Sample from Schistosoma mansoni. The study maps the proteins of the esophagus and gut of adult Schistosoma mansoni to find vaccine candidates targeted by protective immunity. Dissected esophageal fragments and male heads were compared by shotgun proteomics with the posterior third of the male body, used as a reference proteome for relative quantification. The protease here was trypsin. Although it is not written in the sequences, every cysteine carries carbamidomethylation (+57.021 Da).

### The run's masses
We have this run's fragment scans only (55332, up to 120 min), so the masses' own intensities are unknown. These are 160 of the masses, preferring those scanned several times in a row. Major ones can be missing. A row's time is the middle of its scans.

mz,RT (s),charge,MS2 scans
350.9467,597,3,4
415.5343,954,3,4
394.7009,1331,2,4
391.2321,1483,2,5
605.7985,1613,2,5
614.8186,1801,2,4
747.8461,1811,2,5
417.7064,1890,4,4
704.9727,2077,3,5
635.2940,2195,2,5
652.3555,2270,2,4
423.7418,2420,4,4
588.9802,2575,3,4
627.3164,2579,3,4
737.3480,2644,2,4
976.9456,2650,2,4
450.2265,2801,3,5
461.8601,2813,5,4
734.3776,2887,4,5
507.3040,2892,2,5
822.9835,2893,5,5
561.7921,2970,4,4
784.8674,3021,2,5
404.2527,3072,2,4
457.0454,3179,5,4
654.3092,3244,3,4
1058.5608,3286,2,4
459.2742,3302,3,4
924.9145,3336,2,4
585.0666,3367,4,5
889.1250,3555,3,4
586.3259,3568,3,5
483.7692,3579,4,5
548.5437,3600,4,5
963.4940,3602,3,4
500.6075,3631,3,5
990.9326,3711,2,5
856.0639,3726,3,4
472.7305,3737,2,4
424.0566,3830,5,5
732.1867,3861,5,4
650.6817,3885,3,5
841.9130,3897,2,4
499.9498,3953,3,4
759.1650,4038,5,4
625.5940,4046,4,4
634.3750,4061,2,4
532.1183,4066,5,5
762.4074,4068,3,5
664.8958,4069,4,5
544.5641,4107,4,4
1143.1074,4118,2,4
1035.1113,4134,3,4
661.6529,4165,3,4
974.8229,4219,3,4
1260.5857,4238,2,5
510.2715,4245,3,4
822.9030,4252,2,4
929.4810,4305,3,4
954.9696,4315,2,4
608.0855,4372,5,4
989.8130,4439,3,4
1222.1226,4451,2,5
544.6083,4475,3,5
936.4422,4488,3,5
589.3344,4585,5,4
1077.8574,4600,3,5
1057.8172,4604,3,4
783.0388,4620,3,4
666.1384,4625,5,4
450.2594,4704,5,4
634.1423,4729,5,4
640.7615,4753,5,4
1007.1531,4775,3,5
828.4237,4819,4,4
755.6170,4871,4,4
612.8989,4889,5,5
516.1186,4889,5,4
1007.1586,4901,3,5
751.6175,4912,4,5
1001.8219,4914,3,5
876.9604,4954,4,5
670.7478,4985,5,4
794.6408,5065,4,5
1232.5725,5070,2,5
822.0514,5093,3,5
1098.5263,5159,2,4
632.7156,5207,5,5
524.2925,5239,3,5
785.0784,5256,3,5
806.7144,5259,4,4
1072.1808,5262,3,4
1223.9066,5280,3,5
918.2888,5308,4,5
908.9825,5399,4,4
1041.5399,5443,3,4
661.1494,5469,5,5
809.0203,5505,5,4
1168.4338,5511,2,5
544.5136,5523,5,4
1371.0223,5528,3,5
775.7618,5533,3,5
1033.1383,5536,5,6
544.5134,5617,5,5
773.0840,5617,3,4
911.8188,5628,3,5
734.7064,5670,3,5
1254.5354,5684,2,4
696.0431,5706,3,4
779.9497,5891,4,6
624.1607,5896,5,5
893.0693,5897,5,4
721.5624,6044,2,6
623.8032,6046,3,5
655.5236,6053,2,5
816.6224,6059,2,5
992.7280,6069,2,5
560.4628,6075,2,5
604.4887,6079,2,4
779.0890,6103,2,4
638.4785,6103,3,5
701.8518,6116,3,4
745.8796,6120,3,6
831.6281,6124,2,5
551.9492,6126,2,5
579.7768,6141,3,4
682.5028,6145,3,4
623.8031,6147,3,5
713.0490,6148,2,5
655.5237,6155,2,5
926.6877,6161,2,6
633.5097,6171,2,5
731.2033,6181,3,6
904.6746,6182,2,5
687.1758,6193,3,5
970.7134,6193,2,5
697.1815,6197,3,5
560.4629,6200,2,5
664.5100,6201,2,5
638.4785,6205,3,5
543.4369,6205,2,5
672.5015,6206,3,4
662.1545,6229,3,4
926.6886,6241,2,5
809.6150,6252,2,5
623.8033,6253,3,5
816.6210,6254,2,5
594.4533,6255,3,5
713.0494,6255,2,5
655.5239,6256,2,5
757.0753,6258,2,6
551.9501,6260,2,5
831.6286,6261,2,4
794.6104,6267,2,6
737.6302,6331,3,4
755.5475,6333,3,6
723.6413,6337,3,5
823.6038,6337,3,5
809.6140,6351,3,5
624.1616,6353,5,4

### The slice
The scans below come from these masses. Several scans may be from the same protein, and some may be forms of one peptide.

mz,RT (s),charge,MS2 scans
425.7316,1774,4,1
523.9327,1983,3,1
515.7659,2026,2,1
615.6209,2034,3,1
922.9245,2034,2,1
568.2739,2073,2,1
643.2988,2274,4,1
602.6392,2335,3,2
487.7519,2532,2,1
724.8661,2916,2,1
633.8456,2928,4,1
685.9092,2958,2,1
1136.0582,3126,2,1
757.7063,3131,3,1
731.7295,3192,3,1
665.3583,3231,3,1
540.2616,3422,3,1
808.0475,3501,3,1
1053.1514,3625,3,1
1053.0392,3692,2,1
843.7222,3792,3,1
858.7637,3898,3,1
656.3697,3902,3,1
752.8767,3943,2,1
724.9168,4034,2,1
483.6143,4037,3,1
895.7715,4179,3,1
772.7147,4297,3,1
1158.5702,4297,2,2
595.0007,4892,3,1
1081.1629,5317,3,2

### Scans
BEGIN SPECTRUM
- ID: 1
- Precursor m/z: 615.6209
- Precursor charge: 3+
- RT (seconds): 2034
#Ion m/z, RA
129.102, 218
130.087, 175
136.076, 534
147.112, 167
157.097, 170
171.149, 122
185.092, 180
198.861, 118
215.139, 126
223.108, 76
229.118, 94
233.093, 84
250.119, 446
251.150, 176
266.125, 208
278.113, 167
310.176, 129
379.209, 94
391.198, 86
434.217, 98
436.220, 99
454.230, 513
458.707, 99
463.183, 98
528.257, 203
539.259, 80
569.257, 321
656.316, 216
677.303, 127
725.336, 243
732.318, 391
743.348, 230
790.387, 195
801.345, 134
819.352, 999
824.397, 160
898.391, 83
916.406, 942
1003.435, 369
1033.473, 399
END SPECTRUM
Peak labels:
129.102,y1-H2O
130.087,y1-NH3
136.076,imm. Y
147.112,y1
157.097,SP-CO internal
185.092,SP internal
250.119,a2
251.150,IH internal
266.125,HQ internal
278.113,b2
310.176,y2
379.209,IHQ internal
391.198,b3
436.220,y4-H2O
454.230,y4
458.707,y8++
463.183,PSYD internal
528.257,b4
569.257,y5
656.316,b5
725.336,b6-H2O
732.318,y6
743.348,b6
801.345,y7-H2O
819.352,y7
824.397,b7-H2O
898.391,y8-H2O
916.406,y8
1003.435,y9
Sequences that fit:
1. NYIHQSVSPSYDGSYK (prob. 0.99)
From: Titin (A0A5K4F423)
Further peaks fit a co-eluting peptide: VVNELNEMQR, charge 2, m/z 616.31; its peaks: y3 434.217, y5 677.303, y6 790.387, y8 1033.473

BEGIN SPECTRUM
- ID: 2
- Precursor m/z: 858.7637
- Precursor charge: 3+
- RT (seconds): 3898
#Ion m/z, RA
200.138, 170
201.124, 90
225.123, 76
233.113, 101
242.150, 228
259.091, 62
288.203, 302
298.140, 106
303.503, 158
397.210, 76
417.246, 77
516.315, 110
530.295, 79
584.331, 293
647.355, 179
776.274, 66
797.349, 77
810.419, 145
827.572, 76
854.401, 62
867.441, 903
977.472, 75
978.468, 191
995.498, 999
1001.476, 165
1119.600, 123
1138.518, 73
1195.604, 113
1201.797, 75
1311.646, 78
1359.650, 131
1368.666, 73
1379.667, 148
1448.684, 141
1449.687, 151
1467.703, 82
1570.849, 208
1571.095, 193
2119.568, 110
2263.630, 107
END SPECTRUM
Peak labels:
201.124,IS internal
225.123,b2-NH3
242.150,b2
288.203,y2
417.246,y3
516.315,y4
584.331,b4
647.355,y5
810.419,y6
867.441,y7
978.468,y8-NH3
995.498,y8
1195.604,y10
1379.667,b12
1448.684,b13-H2O
1449.687,b13-NH3
Sequences that fit:
1. IQWRPPISNDGDSIQGYMVELR (prob. 0.90)
From: Titin (A0A5K4F423)

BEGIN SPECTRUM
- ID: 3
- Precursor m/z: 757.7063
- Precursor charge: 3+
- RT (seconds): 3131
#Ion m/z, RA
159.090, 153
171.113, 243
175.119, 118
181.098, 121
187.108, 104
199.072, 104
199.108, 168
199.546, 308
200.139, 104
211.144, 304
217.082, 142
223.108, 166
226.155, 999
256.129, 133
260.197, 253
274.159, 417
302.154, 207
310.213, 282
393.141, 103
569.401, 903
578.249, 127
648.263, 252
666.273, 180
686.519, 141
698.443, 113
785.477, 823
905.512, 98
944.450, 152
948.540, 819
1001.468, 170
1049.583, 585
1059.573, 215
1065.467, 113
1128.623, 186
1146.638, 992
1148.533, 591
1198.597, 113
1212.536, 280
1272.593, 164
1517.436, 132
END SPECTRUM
Peak labels:
171.113,PT-CO internal
181.098,PT-H2O internal
187.108,b2
199.072,SE-H2O internal
199.108,PT internal
211.144,PL internal
217.082,SE internal
256.129,b3-H2O
260.197,y2
310.213,PLV internal
393.141,YND internal
569.401,y5
578.249,PTYSE internal
648.263,b6-H2O
666.273,b6
698.443,y6
785.477,y7
948.540,y8
1049.583,y9
1128.623,y10-H2O
1146.638,y10
Sequences that fit:
1. VSSYNDVGSSEPTYSEPLVIK (prob. 0.90)
From: Titin (A0A5K4F423)

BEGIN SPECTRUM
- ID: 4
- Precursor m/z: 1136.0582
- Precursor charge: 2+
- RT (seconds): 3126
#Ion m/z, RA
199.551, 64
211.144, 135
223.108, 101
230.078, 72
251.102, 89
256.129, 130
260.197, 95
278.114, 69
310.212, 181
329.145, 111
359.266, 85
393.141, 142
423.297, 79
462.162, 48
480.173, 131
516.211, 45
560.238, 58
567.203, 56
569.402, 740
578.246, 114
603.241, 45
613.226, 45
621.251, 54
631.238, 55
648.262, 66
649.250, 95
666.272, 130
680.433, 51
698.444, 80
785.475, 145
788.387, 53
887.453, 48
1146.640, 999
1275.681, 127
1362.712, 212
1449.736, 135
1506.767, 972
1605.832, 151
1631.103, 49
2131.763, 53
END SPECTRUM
Same neutral mass as scan 3, at another charge and at about the same time. Shared peaks include that scan's b6, y2, y5, y6, y7 and y10.
Peak labels:
211.144,PL internal
223.108,SY-CO internal
230.078,ND internal
251.102,SY internal
256.129,b3-H2O
260.197,y2
278.114,YN internal
310.212,PLV internal
329.145,NDV internal
359.266,y3
393.141,YND internal
423.297,PLVI internal
480.173,SYND internal
569.402,y5
578.246,PTYSE internal
648.262,b6-H2O
649.250,b6-NH3
666.272,b6
680.433,y6-H2O
698.444,y6
785.475,y7
1146.640,y10
1275.681,y11
1362.712,y12
1449.736,y13
1506.767,y14
1605.832,y15
Sequences that fit:
1. VSSYNDVGSSEPTYSEPLVIK (prob. 0.99)
From: Titin (A0A5K4F423)

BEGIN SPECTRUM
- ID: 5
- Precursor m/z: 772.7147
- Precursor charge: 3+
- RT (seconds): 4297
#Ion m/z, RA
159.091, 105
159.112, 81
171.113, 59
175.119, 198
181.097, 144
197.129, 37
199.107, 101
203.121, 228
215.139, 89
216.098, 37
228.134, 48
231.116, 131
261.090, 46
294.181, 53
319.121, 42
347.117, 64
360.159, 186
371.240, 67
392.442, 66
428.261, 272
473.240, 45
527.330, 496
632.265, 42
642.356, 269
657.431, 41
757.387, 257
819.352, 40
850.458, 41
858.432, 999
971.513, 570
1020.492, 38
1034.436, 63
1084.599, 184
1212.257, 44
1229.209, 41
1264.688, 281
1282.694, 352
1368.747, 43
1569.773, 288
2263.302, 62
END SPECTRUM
Peak labels:
159.091,imm. W
171.113,PT-CO internal
175.119,y1
181.097,PT-H2O internal
197.129,PV internal
199.107,PT internal
203.121,a2
215.139,TL internal
216.098,SQ internal
231.116,b2
261.090,ME internal
319.121,CW-CO internal
347.117,CW internal
360.159,b3
371.240,y3
428.261,y4
473.240,b4
527.330,y5
642.356,y6
757.387,y7
819.352,b6
858.432,y8
971.513,y9
1034.436,b8
1084.599,y10
1264.688,y12-H2O
1282.694,y12
Sequences that fit:
1. VMELCWSQPTLLTDDVGPVR (prob. 0.99)
From: Titin (A0A5K4F423)

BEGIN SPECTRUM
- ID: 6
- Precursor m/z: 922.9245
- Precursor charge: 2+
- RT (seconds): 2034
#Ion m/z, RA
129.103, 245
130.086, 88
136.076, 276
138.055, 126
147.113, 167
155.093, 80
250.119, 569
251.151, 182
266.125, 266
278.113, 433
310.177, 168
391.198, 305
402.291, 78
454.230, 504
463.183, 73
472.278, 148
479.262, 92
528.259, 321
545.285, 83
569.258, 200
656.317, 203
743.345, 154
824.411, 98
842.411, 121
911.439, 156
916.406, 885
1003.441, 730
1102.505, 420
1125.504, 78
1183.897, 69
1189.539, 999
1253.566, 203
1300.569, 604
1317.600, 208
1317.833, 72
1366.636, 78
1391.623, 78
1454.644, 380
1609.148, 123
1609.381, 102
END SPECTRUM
The same neutral mass as scan 1, at another charge and at about the same time. Recurring here: that scan's b5, b6, y1, y2, y4, y5, y8 and y9.
Peak labels:
129.103,y1-H2O
130.086,y1-NH3
136.076,imm. Y
147.113,y1
250.119,a2
251.151,IH internal
266.125,HQ internal
278.113,b2
310.177,y2
391.198,b3
454.230,y4
463.183,PSYD internal
528.259,b4
569.258,y5
656.317,b5
743.345,b6
824.411,b7-H2O
842.411,b7
911.439,b8-H2O
916.406,y8
1003.441,y9
1102.505,y10
1189.539,y11
1300.569,y12-NH3
1317.600,y12
1391.623,b12
1454.644,y13
Sequences that fit:
1. NYIHQSVSPSYDGSYK (prob. 0.99)
From: Titin (A0A5K4F423)

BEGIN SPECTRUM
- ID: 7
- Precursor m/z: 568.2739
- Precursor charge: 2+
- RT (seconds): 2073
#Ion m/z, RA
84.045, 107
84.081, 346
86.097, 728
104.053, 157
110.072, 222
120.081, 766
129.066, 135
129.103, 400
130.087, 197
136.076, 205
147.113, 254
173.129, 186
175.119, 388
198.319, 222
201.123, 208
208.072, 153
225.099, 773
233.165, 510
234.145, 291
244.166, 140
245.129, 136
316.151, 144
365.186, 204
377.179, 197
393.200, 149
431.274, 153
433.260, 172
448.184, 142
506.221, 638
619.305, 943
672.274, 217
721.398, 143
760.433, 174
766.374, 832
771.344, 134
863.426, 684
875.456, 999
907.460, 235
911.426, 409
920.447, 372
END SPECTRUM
Peak labels:
84.045,imm. E-H2O
86.097,imm. L/I
120.081,imm. F
129.066,b2
175.119,y1
245.129,PF internal
377.179,y3
506.221,y4
619.305,y5
766.374,y6
863.426,y7
920.447,y8
Sequences that fit:
1. AGSGPFLESDR (prob. 0.99)
From: Titin (A0A5K4F423)

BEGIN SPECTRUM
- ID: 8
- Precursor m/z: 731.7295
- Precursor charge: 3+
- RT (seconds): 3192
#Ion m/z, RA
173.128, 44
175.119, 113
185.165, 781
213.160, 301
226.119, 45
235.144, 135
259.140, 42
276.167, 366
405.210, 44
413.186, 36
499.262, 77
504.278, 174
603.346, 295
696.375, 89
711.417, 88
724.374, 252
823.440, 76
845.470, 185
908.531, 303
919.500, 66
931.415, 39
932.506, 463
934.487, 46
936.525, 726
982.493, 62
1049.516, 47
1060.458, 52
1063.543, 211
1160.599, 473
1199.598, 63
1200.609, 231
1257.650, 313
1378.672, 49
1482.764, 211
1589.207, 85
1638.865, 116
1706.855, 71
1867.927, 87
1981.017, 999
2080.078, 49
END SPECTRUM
Peak labels:
175.119,y1
185.165,a2
213.160,b2
226.119,PQ internal
259.140,y2-NH3
276.167,y2
405.210,y3
413.186,PPMS internal
499.262,LNDR internal
504.278,y4
603.346,y5
711.417,b6
845.470,y7
908.531,a8
919.500,b8-NH3
932.506,y8
936.525,b8
982.493,y17-NH3++
1063.543,y9
1160.599,y10
1257.650,y11
1482.764,y13
1638.865,y14
1867.927,y16
1981.017,y17
2080.078,y18
Sequences that fit:
1. LVLNDRPQPPMSIEVVETR (prob. 0.99)
From: Titin (A0A5K4F423)

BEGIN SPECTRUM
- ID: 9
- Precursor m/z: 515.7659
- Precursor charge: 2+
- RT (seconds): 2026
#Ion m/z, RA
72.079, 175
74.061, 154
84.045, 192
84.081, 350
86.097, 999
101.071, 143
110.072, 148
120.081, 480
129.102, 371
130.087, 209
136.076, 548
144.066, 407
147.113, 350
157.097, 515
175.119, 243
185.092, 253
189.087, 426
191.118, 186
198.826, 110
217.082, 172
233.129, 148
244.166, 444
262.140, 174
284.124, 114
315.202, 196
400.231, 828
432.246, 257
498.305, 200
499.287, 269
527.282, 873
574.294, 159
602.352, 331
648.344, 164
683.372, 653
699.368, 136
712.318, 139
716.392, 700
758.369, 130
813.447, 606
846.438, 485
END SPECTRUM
Peak labels:
72.079,imm. V
84.081,imm. K-NH3
129.102,y1-H2O
130.087,y1-NH3
136.076,imm. Y
147.113,y1
157.097,a2
185.092,b2
244.166,y2
284.124,PDA internal
315.202,y3
527.282,y5
683.372,y7
846.438,y8
Sequences that fit:
1. SPYGVPDAPK (prob. 0.99)
From: Titin (A0A5K4F423)

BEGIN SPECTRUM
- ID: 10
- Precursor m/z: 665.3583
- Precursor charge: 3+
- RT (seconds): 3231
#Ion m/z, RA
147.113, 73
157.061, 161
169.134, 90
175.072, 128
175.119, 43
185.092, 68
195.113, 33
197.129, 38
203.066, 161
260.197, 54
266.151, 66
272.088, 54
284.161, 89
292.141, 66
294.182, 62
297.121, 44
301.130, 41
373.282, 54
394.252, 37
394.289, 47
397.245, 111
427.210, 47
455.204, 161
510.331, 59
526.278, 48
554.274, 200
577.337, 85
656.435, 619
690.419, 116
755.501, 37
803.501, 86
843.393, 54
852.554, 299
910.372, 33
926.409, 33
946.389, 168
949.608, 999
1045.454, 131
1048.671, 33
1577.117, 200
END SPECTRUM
Peak labels:
147.113,y1
169.134,VP-CO internal
175.072,a2
185.092,PS internal
195.113,PP internal
197.129,VP internal
203.066,b2
260.197,y2
266.151,VPS-H2O internal
272.088,b3-H2O
284.161,VPS internal
292.141,PGH internal
294.182,VPP internal
301.130,HY internal
373.282,y3
397.245,PSVL internal
455.204,PGHY internal
510.331,PSVLL internal
554.274,PGHYV internal
577.337,PPVPSV internal
656.435,y6
755.501,y7
852.554,y8
946.389,b9
949.608,y9
1045.454,b10
1048.671,y10
Sequences that fit:
1. SDSTTPGHYVPPVPSVLLK (prob. 0.99)
From: Titin (A0A5K4F423)

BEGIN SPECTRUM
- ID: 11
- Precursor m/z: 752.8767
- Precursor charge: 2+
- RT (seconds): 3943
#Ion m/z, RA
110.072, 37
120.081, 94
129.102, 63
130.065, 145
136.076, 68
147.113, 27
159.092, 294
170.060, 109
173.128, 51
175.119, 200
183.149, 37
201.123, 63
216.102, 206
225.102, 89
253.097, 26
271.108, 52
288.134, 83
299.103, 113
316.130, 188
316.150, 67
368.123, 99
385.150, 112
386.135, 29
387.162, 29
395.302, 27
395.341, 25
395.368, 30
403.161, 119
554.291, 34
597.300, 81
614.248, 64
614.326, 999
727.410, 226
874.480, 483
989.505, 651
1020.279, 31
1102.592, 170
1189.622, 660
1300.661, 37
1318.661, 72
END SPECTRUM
Peak labels:
120.081,imm. F
159.092,imm. W
173.128,SI-CO internal
175.119,y1
201.123,SI internal
288.134,a2
316.130,b2
316.150,SID internal
385.150,b3-H2O
387.162,y3-NH3
403.161,b3
597.300,y5-NH3
614.326,y5
727.410,y6
874.480,y7
989.505,y8
1102.592,y9
1189.622,y10
1300.661,y11-H2O
1318.661,y11
Sequences that fit:
1. WESIDFIPINDR (prob. 0.99)
From: Titin (A0A5K4F423)

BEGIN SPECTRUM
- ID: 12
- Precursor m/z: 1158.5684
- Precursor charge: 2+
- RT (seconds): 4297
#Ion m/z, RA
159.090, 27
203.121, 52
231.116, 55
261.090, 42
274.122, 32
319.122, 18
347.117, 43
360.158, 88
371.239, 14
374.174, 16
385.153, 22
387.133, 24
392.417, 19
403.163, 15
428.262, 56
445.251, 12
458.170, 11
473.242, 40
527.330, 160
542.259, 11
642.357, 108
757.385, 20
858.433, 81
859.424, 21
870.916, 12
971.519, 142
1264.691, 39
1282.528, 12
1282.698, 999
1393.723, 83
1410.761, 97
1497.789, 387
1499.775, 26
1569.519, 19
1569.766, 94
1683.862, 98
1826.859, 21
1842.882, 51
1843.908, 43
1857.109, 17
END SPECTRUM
The same neutral mass as scan 5, at another charge and at about the same time. Shared peaks include that scan's y3, y4, y5, y6, y7, y8, y9 and y12.
Peak labels:
159.090,imm. W
203.121,a2
231.116,b2
261.090,ME internal
274.122,LC internal
319.122,CW-CO internal
347.117,CW internal
360.158,b3
371.239,y3
374.174,MEL internal
385.153,ELC-H2O internal
403.163,ELC internal
428.262,y4
445.251,a4
473.242,b4
527.330,y5
642.357,y6
757.385,y7
858.433,y8
971.519,y9
1264.691,y12-H2O
1282.698,y12
1393.723,y13-NH3
1410.761,y13
1497.789,y14
1683.862,y15
1826.859,y16-NH3
1843.908,y16
Sequences that fit:
1. VMELCWSQPTLLTDDVGPVR (prob. 0.99)
From: Titin (A0A5K4F423)

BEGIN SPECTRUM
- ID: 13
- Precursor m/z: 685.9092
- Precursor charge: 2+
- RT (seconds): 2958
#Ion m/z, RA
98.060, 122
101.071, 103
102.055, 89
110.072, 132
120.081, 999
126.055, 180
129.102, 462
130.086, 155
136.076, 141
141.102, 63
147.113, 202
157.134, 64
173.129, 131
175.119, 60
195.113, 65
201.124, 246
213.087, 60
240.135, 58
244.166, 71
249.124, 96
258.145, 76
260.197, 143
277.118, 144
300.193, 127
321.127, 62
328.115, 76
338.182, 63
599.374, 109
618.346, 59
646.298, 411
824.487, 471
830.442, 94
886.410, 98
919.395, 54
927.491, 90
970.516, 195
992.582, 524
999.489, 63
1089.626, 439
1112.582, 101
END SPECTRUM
Peak labels:
102.055,imm. E
129.102,y1-H2O
130.086,y1-NH3
147.113,y1
157.134,a2
260.197,y2
599.374,y5
824.487,y8
992.582,y10
1089.626,y11
Sequences that fit:
1. ALPPPAPGAPLELK (prob. 0.90)
From: Titin (A0A5K4F423)

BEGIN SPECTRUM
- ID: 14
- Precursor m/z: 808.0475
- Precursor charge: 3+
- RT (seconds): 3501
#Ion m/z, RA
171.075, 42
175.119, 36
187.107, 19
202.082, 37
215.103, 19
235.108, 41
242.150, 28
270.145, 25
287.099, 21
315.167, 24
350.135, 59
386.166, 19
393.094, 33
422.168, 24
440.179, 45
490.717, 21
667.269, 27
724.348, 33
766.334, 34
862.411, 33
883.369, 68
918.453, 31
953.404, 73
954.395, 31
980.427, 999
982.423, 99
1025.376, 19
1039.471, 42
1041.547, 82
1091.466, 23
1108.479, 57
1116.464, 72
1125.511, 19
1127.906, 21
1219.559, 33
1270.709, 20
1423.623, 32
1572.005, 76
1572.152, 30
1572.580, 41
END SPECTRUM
Peak labels:
171.075,a2
175.119,y1
187.107,SV internal
202.082,SN internal
242.150,LQ internal
315.167,SNL internal
440.179,b5-H2O
490.717,y8++
883.369,y7
980.427,y8
1091.466,y9-NH3
1108.479,y9
Sequences that fit:
1. (-17.03)-QSASTGTSVVVSNLQPGSECQFR (prob. 0.60)
From: Titin (A0A5K4F423), if the peptide is right

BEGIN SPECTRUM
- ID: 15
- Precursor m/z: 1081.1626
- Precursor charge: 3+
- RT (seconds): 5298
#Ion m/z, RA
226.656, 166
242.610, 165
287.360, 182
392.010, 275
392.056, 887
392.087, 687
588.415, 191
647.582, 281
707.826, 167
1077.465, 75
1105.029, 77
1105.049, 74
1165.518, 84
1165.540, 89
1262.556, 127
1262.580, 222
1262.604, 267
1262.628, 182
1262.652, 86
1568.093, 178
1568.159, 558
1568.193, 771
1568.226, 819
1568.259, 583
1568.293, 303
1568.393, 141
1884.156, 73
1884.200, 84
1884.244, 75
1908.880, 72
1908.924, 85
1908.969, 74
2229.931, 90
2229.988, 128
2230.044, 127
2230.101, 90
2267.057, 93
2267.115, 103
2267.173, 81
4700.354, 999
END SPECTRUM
Peak labels:
1165.540,y10
1262.556,b11
1262.604,y11
1908.880,y17
Sequences that fit:
1. ADIDDDFDLELAM(+15.99)ITGVEPGSDEVNEFIR (prob. 0.50)
From: Titin (A0A5K4F423), if the peptide is right

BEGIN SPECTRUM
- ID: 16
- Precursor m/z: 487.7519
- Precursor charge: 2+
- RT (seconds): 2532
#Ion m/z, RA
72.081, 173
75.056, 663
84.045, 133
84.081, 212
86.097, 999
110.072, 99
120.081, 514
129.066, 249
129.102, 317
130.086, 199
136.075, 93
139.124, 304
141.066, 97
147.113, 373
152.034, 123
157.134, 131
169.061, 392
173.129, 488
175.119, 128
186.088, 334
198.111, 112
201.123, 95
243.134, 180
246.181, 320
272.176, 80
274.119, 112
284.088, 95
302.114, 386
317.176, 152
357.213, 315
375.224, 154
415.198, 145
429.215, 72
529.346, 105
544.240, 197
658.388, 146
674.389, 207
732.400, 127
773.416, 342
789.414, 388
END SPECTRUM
Peak labels:
72.081,imm. V
84.045,imm. E-H2O
84.081,imm. K-NH3
86.097,imm. L/I
129.102,y1-H2O
130.086,y1-NH3
147.113,y1
169.061,b2-NH3
186.088,b2
243.134,IE internal
246.181,y2
274.119,DW-CO internal
284.088,b3-NH3
302.114,DW internal
357.213,y3-H2O
375.224,y3
415.198,DWI internal
429.215,WIE internal
544.240,DWIE internal
674.389,y5
789.414,y6
Sequences that fit:
1. GQDWIEVK (prob. 0.99)
From: Titin (A0A5K4F423)

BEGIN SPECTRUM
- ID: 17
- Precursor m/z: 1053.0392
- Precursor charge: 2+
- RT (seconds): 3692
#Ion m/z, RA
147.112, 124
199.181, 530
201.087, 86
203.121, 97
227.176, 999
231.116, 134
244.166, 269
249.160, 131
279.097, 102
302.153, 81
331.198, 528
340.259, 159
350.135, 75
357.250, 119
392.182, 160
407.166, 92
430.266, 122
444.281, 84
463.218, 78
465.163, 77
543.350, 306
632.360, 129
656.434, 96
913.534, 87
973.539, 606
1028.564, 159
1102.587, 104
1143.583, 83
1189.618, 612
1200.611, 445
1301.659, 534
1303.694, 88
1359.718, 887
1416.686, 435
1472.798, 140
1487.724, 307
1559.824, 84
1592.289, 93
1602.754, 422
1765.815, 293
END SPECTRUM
Peak labels:
147.112,y1
199.181,a2
227.176,b2
244.166,y2
279.097,YD internal
331.198,y3
340.259,b3
350.135,YDA internal
392.182,IYD internal
430.266,y4
463.218,IYDA internal
465.163,YDAD internal
543.350,y5
656.434,y6
913.534,y8
1028.564,y9
1143.583,y10
1200.611,y11
1301.659,y12
1416.686,y13
1487.724,y14
1602.754,y15
1765.815,y16
Sequences that fit:
1. LLIYDADTGDDQEIIVSPK (prob. 0.99)
From: Titin (A0A5K4F423)
Further peaks fit a co-eluting peptide: VMAENSLGLSEPLMTSSPIK, charge 2, m/z 1052.55; its peaks: b2 231.116, b3 302.153, y3 357.250, y4 444.281, y6 632.360, y9 973.539, y10 1102.587, y11 1189.618, y13 1359.718, y14 1472.798

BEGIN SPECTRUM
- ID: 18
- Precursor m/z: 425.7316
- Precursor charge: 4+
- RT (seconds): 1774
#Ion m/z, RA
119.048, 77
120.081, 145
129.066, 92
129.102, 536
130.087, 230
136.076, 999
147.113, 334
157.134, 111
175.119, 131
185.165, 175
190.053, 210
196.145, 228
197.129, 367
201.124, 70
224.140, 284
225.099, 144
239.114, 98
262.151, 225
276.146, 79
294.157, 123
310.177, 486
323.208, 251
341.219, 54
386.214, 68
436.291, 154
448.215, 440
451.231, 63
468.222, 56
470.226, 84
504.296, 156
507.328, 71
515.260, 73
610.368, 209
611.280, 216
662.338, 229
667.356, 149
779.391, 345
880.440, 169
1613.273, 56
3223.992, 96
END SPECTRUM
Peak labels:
129.102,y1-H2O
130.087,y1-NH3
136.076,imm. Y
147.113,y1
224.140,b2-H2O
225.099,SH internal
239.114,HT internal
310.177,y2
323.208,b3-H2O
341.219,b3
436.291,b4-H2O
470.226,PEKD internal
507.328,b5-H2O
779.391,y6
880.440,y7
Sequences that fit:
1. QLVLAASHTPEKDYK (prob. 0.90)
From: Titin (A0A5K4F423)
Further peaks fit a co-eluting peptide: GVHPIYYGESR, charge 3, m/z 426.55; its peaks: y1 175.119, y2 262.151, b3 294.157, y4 448.215, b5 504.296, y5 611.280, b6 667.356

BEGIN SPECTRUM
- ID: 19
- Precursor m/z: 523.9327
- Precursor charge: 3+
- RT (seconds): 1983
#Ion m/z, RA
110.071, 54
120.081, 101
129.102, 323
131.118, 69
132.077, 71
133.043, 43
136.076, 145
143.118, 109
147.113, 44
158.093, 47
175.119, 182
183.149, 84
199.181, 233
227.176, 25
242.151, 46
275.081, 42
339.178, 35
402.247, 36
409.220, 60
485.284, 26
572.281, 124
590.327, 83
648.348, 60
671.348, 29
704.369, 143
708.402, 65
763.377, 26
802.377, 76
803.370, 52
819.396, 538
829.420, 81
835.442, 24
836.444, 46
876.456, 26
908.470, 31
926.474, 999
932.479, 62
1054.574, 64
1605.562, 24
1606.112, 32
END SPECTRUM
Peak labels:
120.081,imm. F
133.043,imm. C(cam)
136.076,imm. Y
158.093,y1-NH3
175.119,y1
242.151,b2
275.081,NC internal
409.220,y3
572.281,y4
671.348,y5
829.420,y7
908.470,y8-H2O
926.474,y8
1054.574,y9
Sequences that fit:
1. IQNCKPGTVYSFR (prob. 0.99)
From: Titin (A0A5K4F423)

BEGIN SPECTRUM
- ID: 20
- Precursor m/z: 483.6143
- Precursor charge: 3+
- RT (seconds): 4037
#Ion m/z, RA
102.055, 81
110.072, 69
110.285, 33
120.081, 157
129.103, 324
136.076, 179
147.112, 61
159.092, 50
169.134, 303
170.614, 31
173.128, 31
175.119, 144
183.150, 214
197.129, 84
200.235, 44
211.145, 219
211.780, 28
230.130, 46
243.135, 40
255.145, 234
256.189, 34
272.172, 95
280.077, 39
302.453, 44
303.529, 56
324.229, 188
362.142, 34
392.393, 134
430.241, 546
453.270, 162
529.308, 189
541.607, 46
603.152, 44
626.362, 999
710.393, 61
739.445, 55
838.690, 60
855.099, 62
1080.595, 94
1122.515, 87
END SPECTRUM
Peak labels:
102.055,imm. E
159.092,imm. W
169.134,PV-CO internal
175.119,y1
183.150,PL-CO internal
197.129,PV internal
211.145,PL internal
230.130,a2
243.135,IE internal
255.145,y2-NH3
272.172,y2
324.229,PLI internal
430.241,y4
453.270,PLIE internal
529.308,y5
626.362,y6
710.393,b6
739.445,y7
Sequences that fit:
1. WAPLIEIPVSAPR (prob. 0.99)
From: Titin (A0A5K4F423)

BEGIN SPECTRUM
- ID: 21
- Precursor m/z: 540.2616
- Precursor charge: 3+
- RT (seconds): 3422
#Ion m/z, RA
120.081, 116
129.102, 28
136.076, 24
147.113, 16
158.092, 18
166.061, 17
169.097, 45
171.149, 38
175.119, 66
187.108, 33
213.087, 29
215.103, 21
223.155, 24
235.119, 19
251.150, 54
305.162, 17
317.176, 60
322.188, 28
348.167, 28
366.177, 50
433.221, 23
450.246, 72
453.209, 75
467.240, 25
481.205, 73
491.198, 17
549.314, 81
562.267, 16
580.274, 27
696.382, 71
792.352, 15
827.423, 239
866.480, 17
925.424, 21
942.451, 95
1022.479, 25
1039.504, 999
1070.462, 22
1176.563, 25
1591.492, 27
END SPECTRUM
Peak labels:
120.081,imm. F
158.092,y1-NH3
175.119,y1
187.108,a2
213.087,PD internal
215.103,b2
223.155,LH-CO internal
235.119,HP internal
251.150,LH internal
305.162,y2-NH3
322.188,y2
366.177,DLH internal
433.221,y3-NH3
450.246,y3
481.205,DDLH internal
491.198,PDMF internal
549.314,y4
562.267,b5-H2O
580.274,b5
696.382,y5
792.352,b7
827.423,y6
925.424,y7-NH3
942.451,y7
1022.479,y8-NH3
1039.504,y8
1070.462,b9
1176.563,y9
Sequences that fit:
1. VDDLHPDMFVQFR (prob. 0.99)
From: Titin (A0A5K4F423)

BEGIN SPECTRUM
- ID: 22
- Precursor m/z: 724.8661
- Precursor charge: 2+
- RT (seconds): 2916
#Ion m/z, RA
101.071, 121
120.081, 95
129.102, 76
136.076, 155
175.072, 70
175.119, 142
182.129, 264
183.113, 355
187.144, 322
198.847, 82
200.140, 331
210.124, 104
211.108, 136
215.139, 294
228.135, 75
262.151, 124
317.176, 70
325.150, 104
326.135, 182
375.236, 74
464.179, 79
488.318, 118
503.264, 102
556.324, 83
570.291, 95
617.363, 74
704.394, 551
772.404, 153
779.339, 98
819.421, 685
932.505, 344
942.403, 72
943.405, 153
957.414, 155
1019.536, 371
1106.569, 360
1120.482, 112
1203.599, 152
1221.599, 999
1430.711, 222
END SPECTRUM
Peak labels:
101.071,a1
175.072,SS internal
175.119,y1
200.140,a2
210.124,b2-H2O
211.108,b2-NH3
228.135,b2
262.151,y2
325.150,b3-H2O
326.135,b3-NH3
375.236,y3
488.318,y4
617.363,y5
704.394,y6
819.421,y7
932.505,y8
943.405,b9-H2O
1019.536,y9
1106.569,y10
1221.599,y11
Sequences that fit:
1. QVDSSLDSELLSR (prob. 0.99)
From: Titin (A0A5K4F423)

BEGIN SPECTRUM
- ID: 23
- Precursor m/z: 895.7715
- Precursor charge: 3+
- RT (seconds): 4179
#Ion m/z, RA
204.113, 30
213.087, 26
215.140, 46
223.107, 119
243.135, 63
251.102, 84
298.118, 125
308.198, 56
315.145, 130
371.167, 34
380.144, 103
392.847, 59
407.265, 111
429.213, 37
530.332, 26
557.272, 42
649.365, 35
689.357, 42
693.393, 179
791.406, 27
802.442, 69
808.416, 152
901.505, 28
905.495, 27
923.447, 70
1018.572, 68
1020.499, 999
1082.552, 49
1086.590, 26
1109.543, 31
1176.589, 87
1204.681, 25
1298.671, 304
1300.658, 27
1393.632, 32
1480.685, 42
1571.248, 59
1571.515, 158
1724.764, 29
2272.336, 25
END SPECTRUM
Peak labels:
213.087,PD internal
215.140,a2
243.135,b2
308.198,PPI internal
315.145,WQ internal
407.265,PPIV internal
429.213,b3
530.332,y4
557.272,b4
693.393,y5
808.416,y6
923.447,y7
1020.499,y8
1176.589,y10
1393.632,y12
1480.685,y13
Sequences that fit:
1. LEWQPPIVGGQSGCGVPDDYLIER (prob. 0.90)
From: Titin (A0A5K4F423)

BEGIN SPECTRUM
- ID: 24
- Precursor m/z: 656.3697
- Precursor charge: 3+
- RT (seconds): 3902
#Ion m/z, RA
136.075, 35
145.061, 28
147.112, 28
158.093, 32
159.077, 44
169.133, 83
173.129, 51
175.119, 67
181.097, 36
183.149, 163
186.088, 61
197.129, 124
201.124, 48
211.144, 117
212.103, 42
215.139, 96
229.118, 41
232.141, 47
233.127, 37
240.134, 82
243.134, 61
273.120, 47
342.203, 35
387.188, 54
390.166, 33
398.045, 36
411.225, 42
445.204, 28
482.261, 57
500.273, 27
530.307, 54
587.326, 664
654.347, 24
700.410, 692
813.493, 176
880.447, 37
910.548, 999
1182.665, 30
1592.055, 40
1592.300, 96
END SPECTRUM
Peak labels:
145.061,SG internal
158.093,y1-NH3
159.077,b2
175.119,y1
183.149,PL-CO internal
186.088,GQ internal
197.129,LT-H2O internal
201.124,VE-CO internal
211.144,PL internal
215.139,LT internal
229.118,VE internal
232.141,y2
240.134,b3-H2O
243.134,EL internal
273.120,SGQ internal
342.203,VEL internal
387.188,b4
482.261,b5-H2O
500.273,b5
530.307,y5
587.326,y6
700.410,y7
813.493,y8
910.548,y9
1182.665,y12
Sequences that fit:
1. ASVELLTASGQPLLGNALGR (prob. 0.99)
From: Titin (A0A5K4F423)

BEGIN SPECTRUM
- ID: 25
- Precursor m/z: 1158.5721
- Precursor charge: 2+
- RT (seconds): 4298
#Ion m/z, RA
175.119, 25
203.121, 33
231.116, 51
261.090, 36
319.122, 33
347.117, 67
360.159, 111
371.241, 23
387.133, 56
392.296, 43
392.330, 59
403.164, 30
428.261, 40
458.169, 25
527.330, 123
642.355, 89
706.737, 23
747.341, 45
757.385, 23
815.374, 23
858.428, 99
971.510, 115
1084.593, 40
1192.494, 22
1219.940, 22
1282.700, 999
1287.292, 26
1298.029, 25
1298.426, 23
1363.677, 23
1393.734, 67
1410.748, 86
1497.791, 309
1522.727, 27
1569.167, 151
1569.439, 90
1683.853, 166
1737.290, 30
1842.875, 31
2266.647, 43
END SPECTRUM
Same neutral mass as scan 5, in a different charge state and at about the same time. Shared peaks include scan 5's y4, y5, y6, y7, y8, y9, y10 and y12.
Peak labels:
175.119,y1
203.121,a2
231.116,b2
261.090,ME internal
319.122,CW-CO internal
347.117,CW internal
360.159,b3
371.241,y3
403.164,ELC internal
428.261,y4
527.330,y5
642.355,y6
757.385,y7
858.428,y8
971.510,y9
1084.593,y10
1282.700,y12
1393.734,y13-NH3
1410.748,y13
1497.791,y14
1683.853,y15
Sequences that fit:
1. VMELCWSQPTLLTDDVGPVR (prob. 0.99)
From: Titin (A0A5K4F423)

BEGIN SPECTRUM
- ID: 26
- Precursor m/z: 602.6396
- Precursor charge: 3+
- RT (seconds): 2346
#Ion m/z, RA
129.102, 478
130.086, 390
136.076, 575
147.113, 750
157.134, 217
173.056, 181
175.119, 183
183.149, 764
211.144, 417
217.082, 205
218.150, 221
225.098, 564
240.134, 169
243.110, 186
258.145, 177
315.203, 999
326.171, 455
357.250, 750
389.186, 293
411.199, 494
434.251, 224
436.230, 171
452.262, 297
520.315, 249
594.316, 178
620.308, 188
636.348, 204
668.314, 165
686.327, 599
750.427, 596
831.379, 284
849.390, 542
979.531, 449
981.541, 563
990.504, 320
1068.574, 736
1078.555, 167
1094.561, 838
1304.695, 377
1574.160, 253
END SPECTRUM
Peak labels:
129.102,y1-H2O
130.086,y1-NH3
147.113,y1
173.056,b2
218.150,y2
258.145,a3
315.203,y3
326.171,PLD internal
434.251,y4-H2O
436.230,AQVH internal
452.262,y4
750.427,y7
979.531,y9
1094.561,y10
1304.695,y12
Sequences that fit:
1. N(+0.98)GLSEPLDTQAQVHPAK (prob. 0.95)
From: Titin (A0A5K4F423)

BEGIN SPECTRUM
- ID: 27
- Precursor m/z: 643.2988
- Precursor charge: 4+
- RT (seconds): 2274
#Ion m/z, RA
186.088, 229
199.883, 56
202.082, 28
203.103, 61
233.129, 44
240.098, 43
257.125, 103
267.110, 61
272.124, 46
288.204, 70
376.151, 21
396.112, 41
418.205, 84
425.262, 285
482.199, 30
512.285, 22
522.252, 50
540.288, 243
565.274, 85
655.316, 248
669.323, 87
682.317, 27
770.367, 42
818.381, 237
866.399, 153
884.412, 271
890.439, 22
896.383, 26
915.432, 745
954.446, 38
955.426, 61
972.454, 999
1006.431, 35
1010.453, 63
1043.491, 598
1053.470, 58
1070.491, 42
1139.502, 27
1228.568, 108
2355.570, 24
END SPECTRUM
Peak labels:
186.088,NA internal
202.082,SN internal
203.103,b2
257.125,AGQ internal
267.110,HE internal
272.124,b3-H2O
288.204,y2
376.151,PYD internal
425.262,y3
482.199,HETN internal
522.252,y9++
655.316,y5
669.323,b6
770.367,b7
818.381,y6
866.399,b8-H2O
884.412,b8
915.432,y7
954.446,y8-H2O
955.426,y8-NH3
972.454,y8
1043.491,y9
1053.470,b9-NH3
1070.491,b9
1139.502,b10-H2O
1228.568,y11
Sequences that fit:
1. TTSIHETNWSNAGQAGPYDDHLR (prob. 0.99)
From: Titin (A0A5K4F423)

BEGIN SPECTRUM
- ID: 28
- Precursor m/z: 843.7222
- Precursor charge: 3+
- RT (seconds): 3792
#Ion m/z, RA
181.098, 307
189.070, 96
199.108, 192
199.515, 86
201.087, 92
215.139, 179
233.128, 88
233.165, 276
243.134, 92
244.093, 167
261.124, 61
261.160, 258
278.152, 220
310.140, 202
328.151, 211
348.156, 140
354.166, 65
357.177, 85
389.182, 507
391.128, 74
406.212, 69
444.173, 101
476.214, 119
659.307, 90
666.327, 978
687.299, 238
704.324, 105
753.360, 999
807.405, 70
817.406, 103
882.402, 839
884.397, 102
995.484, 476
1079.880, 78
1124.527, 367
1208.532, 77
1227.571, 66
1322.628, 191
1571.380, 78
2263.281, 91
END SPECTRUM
Peak labels:
181.098,PT-H2O internal
189.070,GM internal
199.108,PT internal
201.087,AE internal
215.139,EI-CO internal
233.165,a2
243.134,EI internal
244.093,EN internal
261.124,y2-NH3
261.160,b2
278.152,y2
310.140,PTE-H2O internal
328.151,PTE internal
348.156,FAE internal
357.177,NEI internal
389.182,y3-NH3
391.128,GMSD internal
406.212,y3
444.173,AENE internal
476.214,SPYQ internal
666.327,y5
687.299,b6-NH3
704.324,b6
753.360,y6
817.406,b7
882.402,y7
995.484,y8
1124.527,y9
1208.532,y21++
1322.628,y11
Sequences that fit:
1. IFAENEIGMSDPTEIESPYQMK (prob. 0.99)
From: Titin (A0A5K4F423)

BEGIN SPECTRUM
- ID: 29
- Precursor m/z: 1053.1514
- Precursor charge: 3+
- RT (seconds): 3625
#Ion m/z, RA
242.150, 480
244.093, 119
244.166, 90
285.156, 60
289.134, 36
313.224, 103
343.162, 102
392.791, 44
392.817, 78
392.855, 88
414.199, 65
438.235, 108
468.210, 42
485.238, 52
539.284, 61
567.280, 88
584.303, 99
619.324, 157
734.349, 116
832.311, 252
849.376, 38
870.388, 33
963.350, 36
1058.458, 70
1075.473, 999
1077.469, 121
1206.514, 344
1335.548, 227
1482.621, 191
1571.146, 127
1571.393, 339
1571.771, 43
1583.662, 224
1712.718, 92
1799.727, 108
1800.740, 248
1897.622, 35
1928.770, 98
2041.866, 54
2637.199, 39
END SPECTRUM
Peak labels:
242.150,b3
244.093,NE internal
244.166,y2
285.156,AVN internal
289.134,CK internal
343.162,VNE internal
414.199,AVNE internal
438.235,b5-NH3
567.280,b6-NH3
584.303,b6
619.324,y5
734.349,y6
849.376,y7
1058.458,y9-NH3
1075.473,y9
1206.514,y10
1335.548,y11
1482.621,y12
1583.662,y13
1712.718,y14
1799.727,y15
1928.770,y16
2041.866,y17
Sequences that fit:
1. VAAVNEVGTGAFLESETFEMPEDDSCKPK (prob. 0.99)
From: Titin (A0A5K4F423)

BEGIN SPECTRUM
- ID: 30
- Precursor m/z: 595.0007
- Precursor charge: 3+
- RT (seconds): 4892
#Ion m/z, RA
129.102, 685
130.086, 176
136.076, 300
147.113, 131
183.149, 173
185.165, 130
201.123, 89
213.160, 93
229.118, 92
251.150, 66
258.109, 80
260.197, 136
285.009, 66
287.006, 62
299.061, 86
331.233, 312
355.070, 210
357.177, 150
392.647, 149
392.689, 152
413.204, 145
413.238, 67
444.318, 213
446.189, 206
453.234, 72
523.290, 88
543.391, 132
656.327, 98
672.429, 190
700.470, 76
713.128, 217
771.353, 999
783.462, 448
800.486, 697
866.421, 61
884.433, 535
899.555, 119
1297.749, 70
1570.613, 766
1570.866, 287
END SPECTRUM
Peak labels:
129.102,y1-H2O
130.086,y1-NH3
147.113,y1
185.165,IV-CO internal
201.123,LD-CO internal
213.160,IV internal
229.118,LD internal
258.109,QE internal
260.197,y2
331.233,y3
357.177,VQE internal
413.204,SPLD internal
413.238,EVIA internal
444.318,y4
446.189,b4
543.391,y5
656.327,b6
672.429,y6
771.353,b7
783.462,y7-NH3
800.486,y7
866.421,b8-H2O
884.433,b8
899.555,y8
Sequences that fit:
1. DDKSPLDIVQEVIALK (prob. 0.99)
From: Titin (A0A5K4F423)

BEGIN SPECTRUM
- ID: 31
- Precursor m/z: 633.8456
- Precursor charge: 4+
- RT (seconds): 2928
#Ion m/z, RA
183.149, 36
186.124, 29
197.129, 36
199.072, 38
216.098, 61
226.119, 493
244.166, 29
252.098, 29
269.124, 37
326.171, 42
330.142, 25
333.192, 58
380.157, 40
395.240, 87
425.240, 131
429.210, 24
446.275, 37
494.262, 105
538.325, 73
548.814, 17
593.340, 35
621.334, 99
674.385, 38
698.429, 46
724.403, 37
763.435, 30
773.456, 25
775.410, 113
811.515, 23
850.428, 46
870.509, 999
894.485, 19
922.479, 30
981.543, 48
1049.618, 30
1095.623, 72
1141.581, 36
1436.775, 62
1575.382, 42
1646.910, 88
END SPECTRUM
Peak labels:
199.072,b2-NH3
216.098,b2
330.142,b3
429.210,b4
698.429,y6
811.515,y7
1049.618,y9
1436.775,y12
1646.910,y14
Sequences that fit:
1. SQNVAGLSEPLCLNTHIRPNLAK (prob. 0.90)
From: Titin (A0A5K4F423)

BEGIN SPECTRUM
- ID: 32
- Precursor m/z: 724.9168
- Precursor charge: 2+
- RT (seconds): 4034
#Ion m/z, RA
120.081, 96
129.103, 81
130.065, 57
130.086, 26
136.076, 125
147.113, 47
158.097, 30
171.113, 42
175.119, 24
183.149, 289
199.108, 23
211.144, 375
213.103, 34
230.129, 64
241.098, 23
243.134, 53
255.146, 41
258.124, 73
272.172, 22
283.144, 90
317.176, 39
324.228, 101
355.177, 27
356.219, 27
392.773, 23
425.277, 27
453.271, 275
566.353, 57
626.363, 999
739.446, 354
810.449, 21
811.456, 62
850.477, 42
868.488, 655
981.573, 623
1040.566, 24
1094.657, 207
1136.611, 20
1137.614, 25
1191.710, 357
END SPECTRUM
The same neutral mass as scan 20, at another charge and at about the same time. The peaks in common include that scan's y1, y2, y6 and y7.
Peak labels:
175.119,y1
183.149,PL-CO internal
211.144,PL internal
230.129,a2
243.134,IE internal
255.146,y2-NH3
258.124,b2
272.172,y2
324.228,PLI internal
355.177,b3
356.219,LIE internal
453.271,PLIE internal
566.353,PLIEI internal
626.363,y6
739.446,y7
850.477,y8-H2O
868.488,y8
981.573,y9
1094.657,y10
1191.710,y11
Sequences that fit:
1. WAPLIEIPVSAPR (prob. 0.99)
From: Titin (A0A5K4F423)

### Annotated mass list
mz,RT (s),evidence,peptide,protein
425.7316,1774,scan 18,QLVLAASHTPEKDYK,Titin (A0A5K4F423)
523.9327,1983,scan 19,IQNCKPGTVYSFR,Titin (A0A5K4F423)
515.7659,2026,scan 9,SPYGVPDAPK,Titin (A0A5K4F423)
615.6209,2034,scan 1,NYIHQSVSPSYDGSYK,Titin (A0A5K4F423)
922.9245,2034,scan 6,NYIHQSVSPSYDGSYK,Titin (A0A5K4F423)
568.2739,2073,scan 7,AGSGPFLESDR,Titin (A0A5K4F423)
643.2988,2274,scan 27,TTSIHETNWSNAGQAGPYDDHLR,Titin (A0A5K4F423)
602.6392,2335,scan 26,N(+0.98)GLSEPLDTQAQVHPAK,Titin (A0A5K4F423)
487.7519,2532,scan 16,GQDWIEVK,Titin (A0A5K4F423)
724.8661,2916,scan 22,QVDSSLDSELLSR,Titin (A0A5K4F423)
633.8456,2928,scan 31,SQNVAGLSEPLCLNTHIRPNLAK,Titin (A0A5K4F423)
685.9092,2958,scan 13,ALPPPAPGAPLELK,Titin (A0A5K4F423)
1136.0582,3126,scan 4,VSSYNDVGSSEPTYSEPLVIK,Titin (A0A5K4F423)
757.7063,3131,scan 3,VSSYNDVGSSEPTYSEPLVIK,Titin (A0A5K4F423)
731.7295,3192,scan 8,LVLNDRPQPPMSIEVVETR,Titin (A0A5K4F423)
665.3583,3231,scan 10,SDSTTPGHYVPPVPSVLLK,Titin (A0A5K4F423)
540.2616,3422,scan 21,VDDLHPDMFVQFR,Titin (A0A5K4F423)
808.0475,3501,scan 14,(-17.03)-QSASTGTSVVVSNLQPGSECQFR (uncertain),"Titin (A0A5K4F423), if the peptide is right"
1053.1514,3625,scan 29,VAAVNEVGTGAFLESETFEMPEDDSCKPK,Titin (A0A5K4F423)
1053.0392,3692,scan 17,LLIYDADTGDDQEIIVSPK,Titin (A0A5K4F423)
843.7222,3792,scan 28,IFAENEIGMSDPTEIESPYQMK,Titin (A0A5K4F423)
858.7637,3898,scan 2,IQWRPPISNDGDSIQGYMVELR,Titin (A0A5K4F423)
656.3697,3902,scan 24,ASVELLTASGQPLLGNALGR,Titin (A0A5K4F423)
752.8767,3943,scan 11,WESIDFIPINDR,Titin (A0A5K4F423)
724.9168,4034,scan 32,WAPLIEIPVSAPR,Titin (A0A5K4F423)
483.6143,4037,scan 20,WAPLIEIPVSAPR,Titin (A0A5K4F423)
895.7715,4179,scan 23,LEWQPPIVGGQSGCGVPDDYLIER,Titin (A0A5K4F423)
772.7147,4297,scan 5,VMELCWSQPTLLTDDVGPVR,Titin (A0A5K4F423)
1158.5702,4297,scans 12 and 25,VMELCWSQPTLLTDDVGPVR,Titin (A0A5K4F423)
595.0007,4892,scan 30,DDKSPLDIVQEVIALK,Titin (A0A5K4F423)
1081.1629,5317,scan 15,ADIDDDFDLELAM(+15.99)ITGVEPGSDEVNEFIR (uncertain),"Titin (A0A5K4F423), if the peptide is right"

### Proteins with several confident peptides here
- Scans 1, 2, 3, 4, 5, 6, 7, 8, 9, 10, 11, 12, 13, 16, 17, 18, 19, 20, 21, 22, 23, 24, 25, 26, 27, 28, 29, 30, 31 and 32: 25 peptides of Titin (A0A5K4F423). These scans cover residues 3228-3240, 3292-3318, 3349-3406, 3430-3451, 3480-3492, 3538-3553, 3597-3616, 3754-3784, 4003-4026, 4069-4079, 4188-4216, 4418-4434, 4608-4619, 4623-4638, 4668-4686, 4723-4750, 5043-5061, 5190-5212, 5218-5231 and 5252-5271 of its 8564 residues. Scans 14 and 15 may belong here too.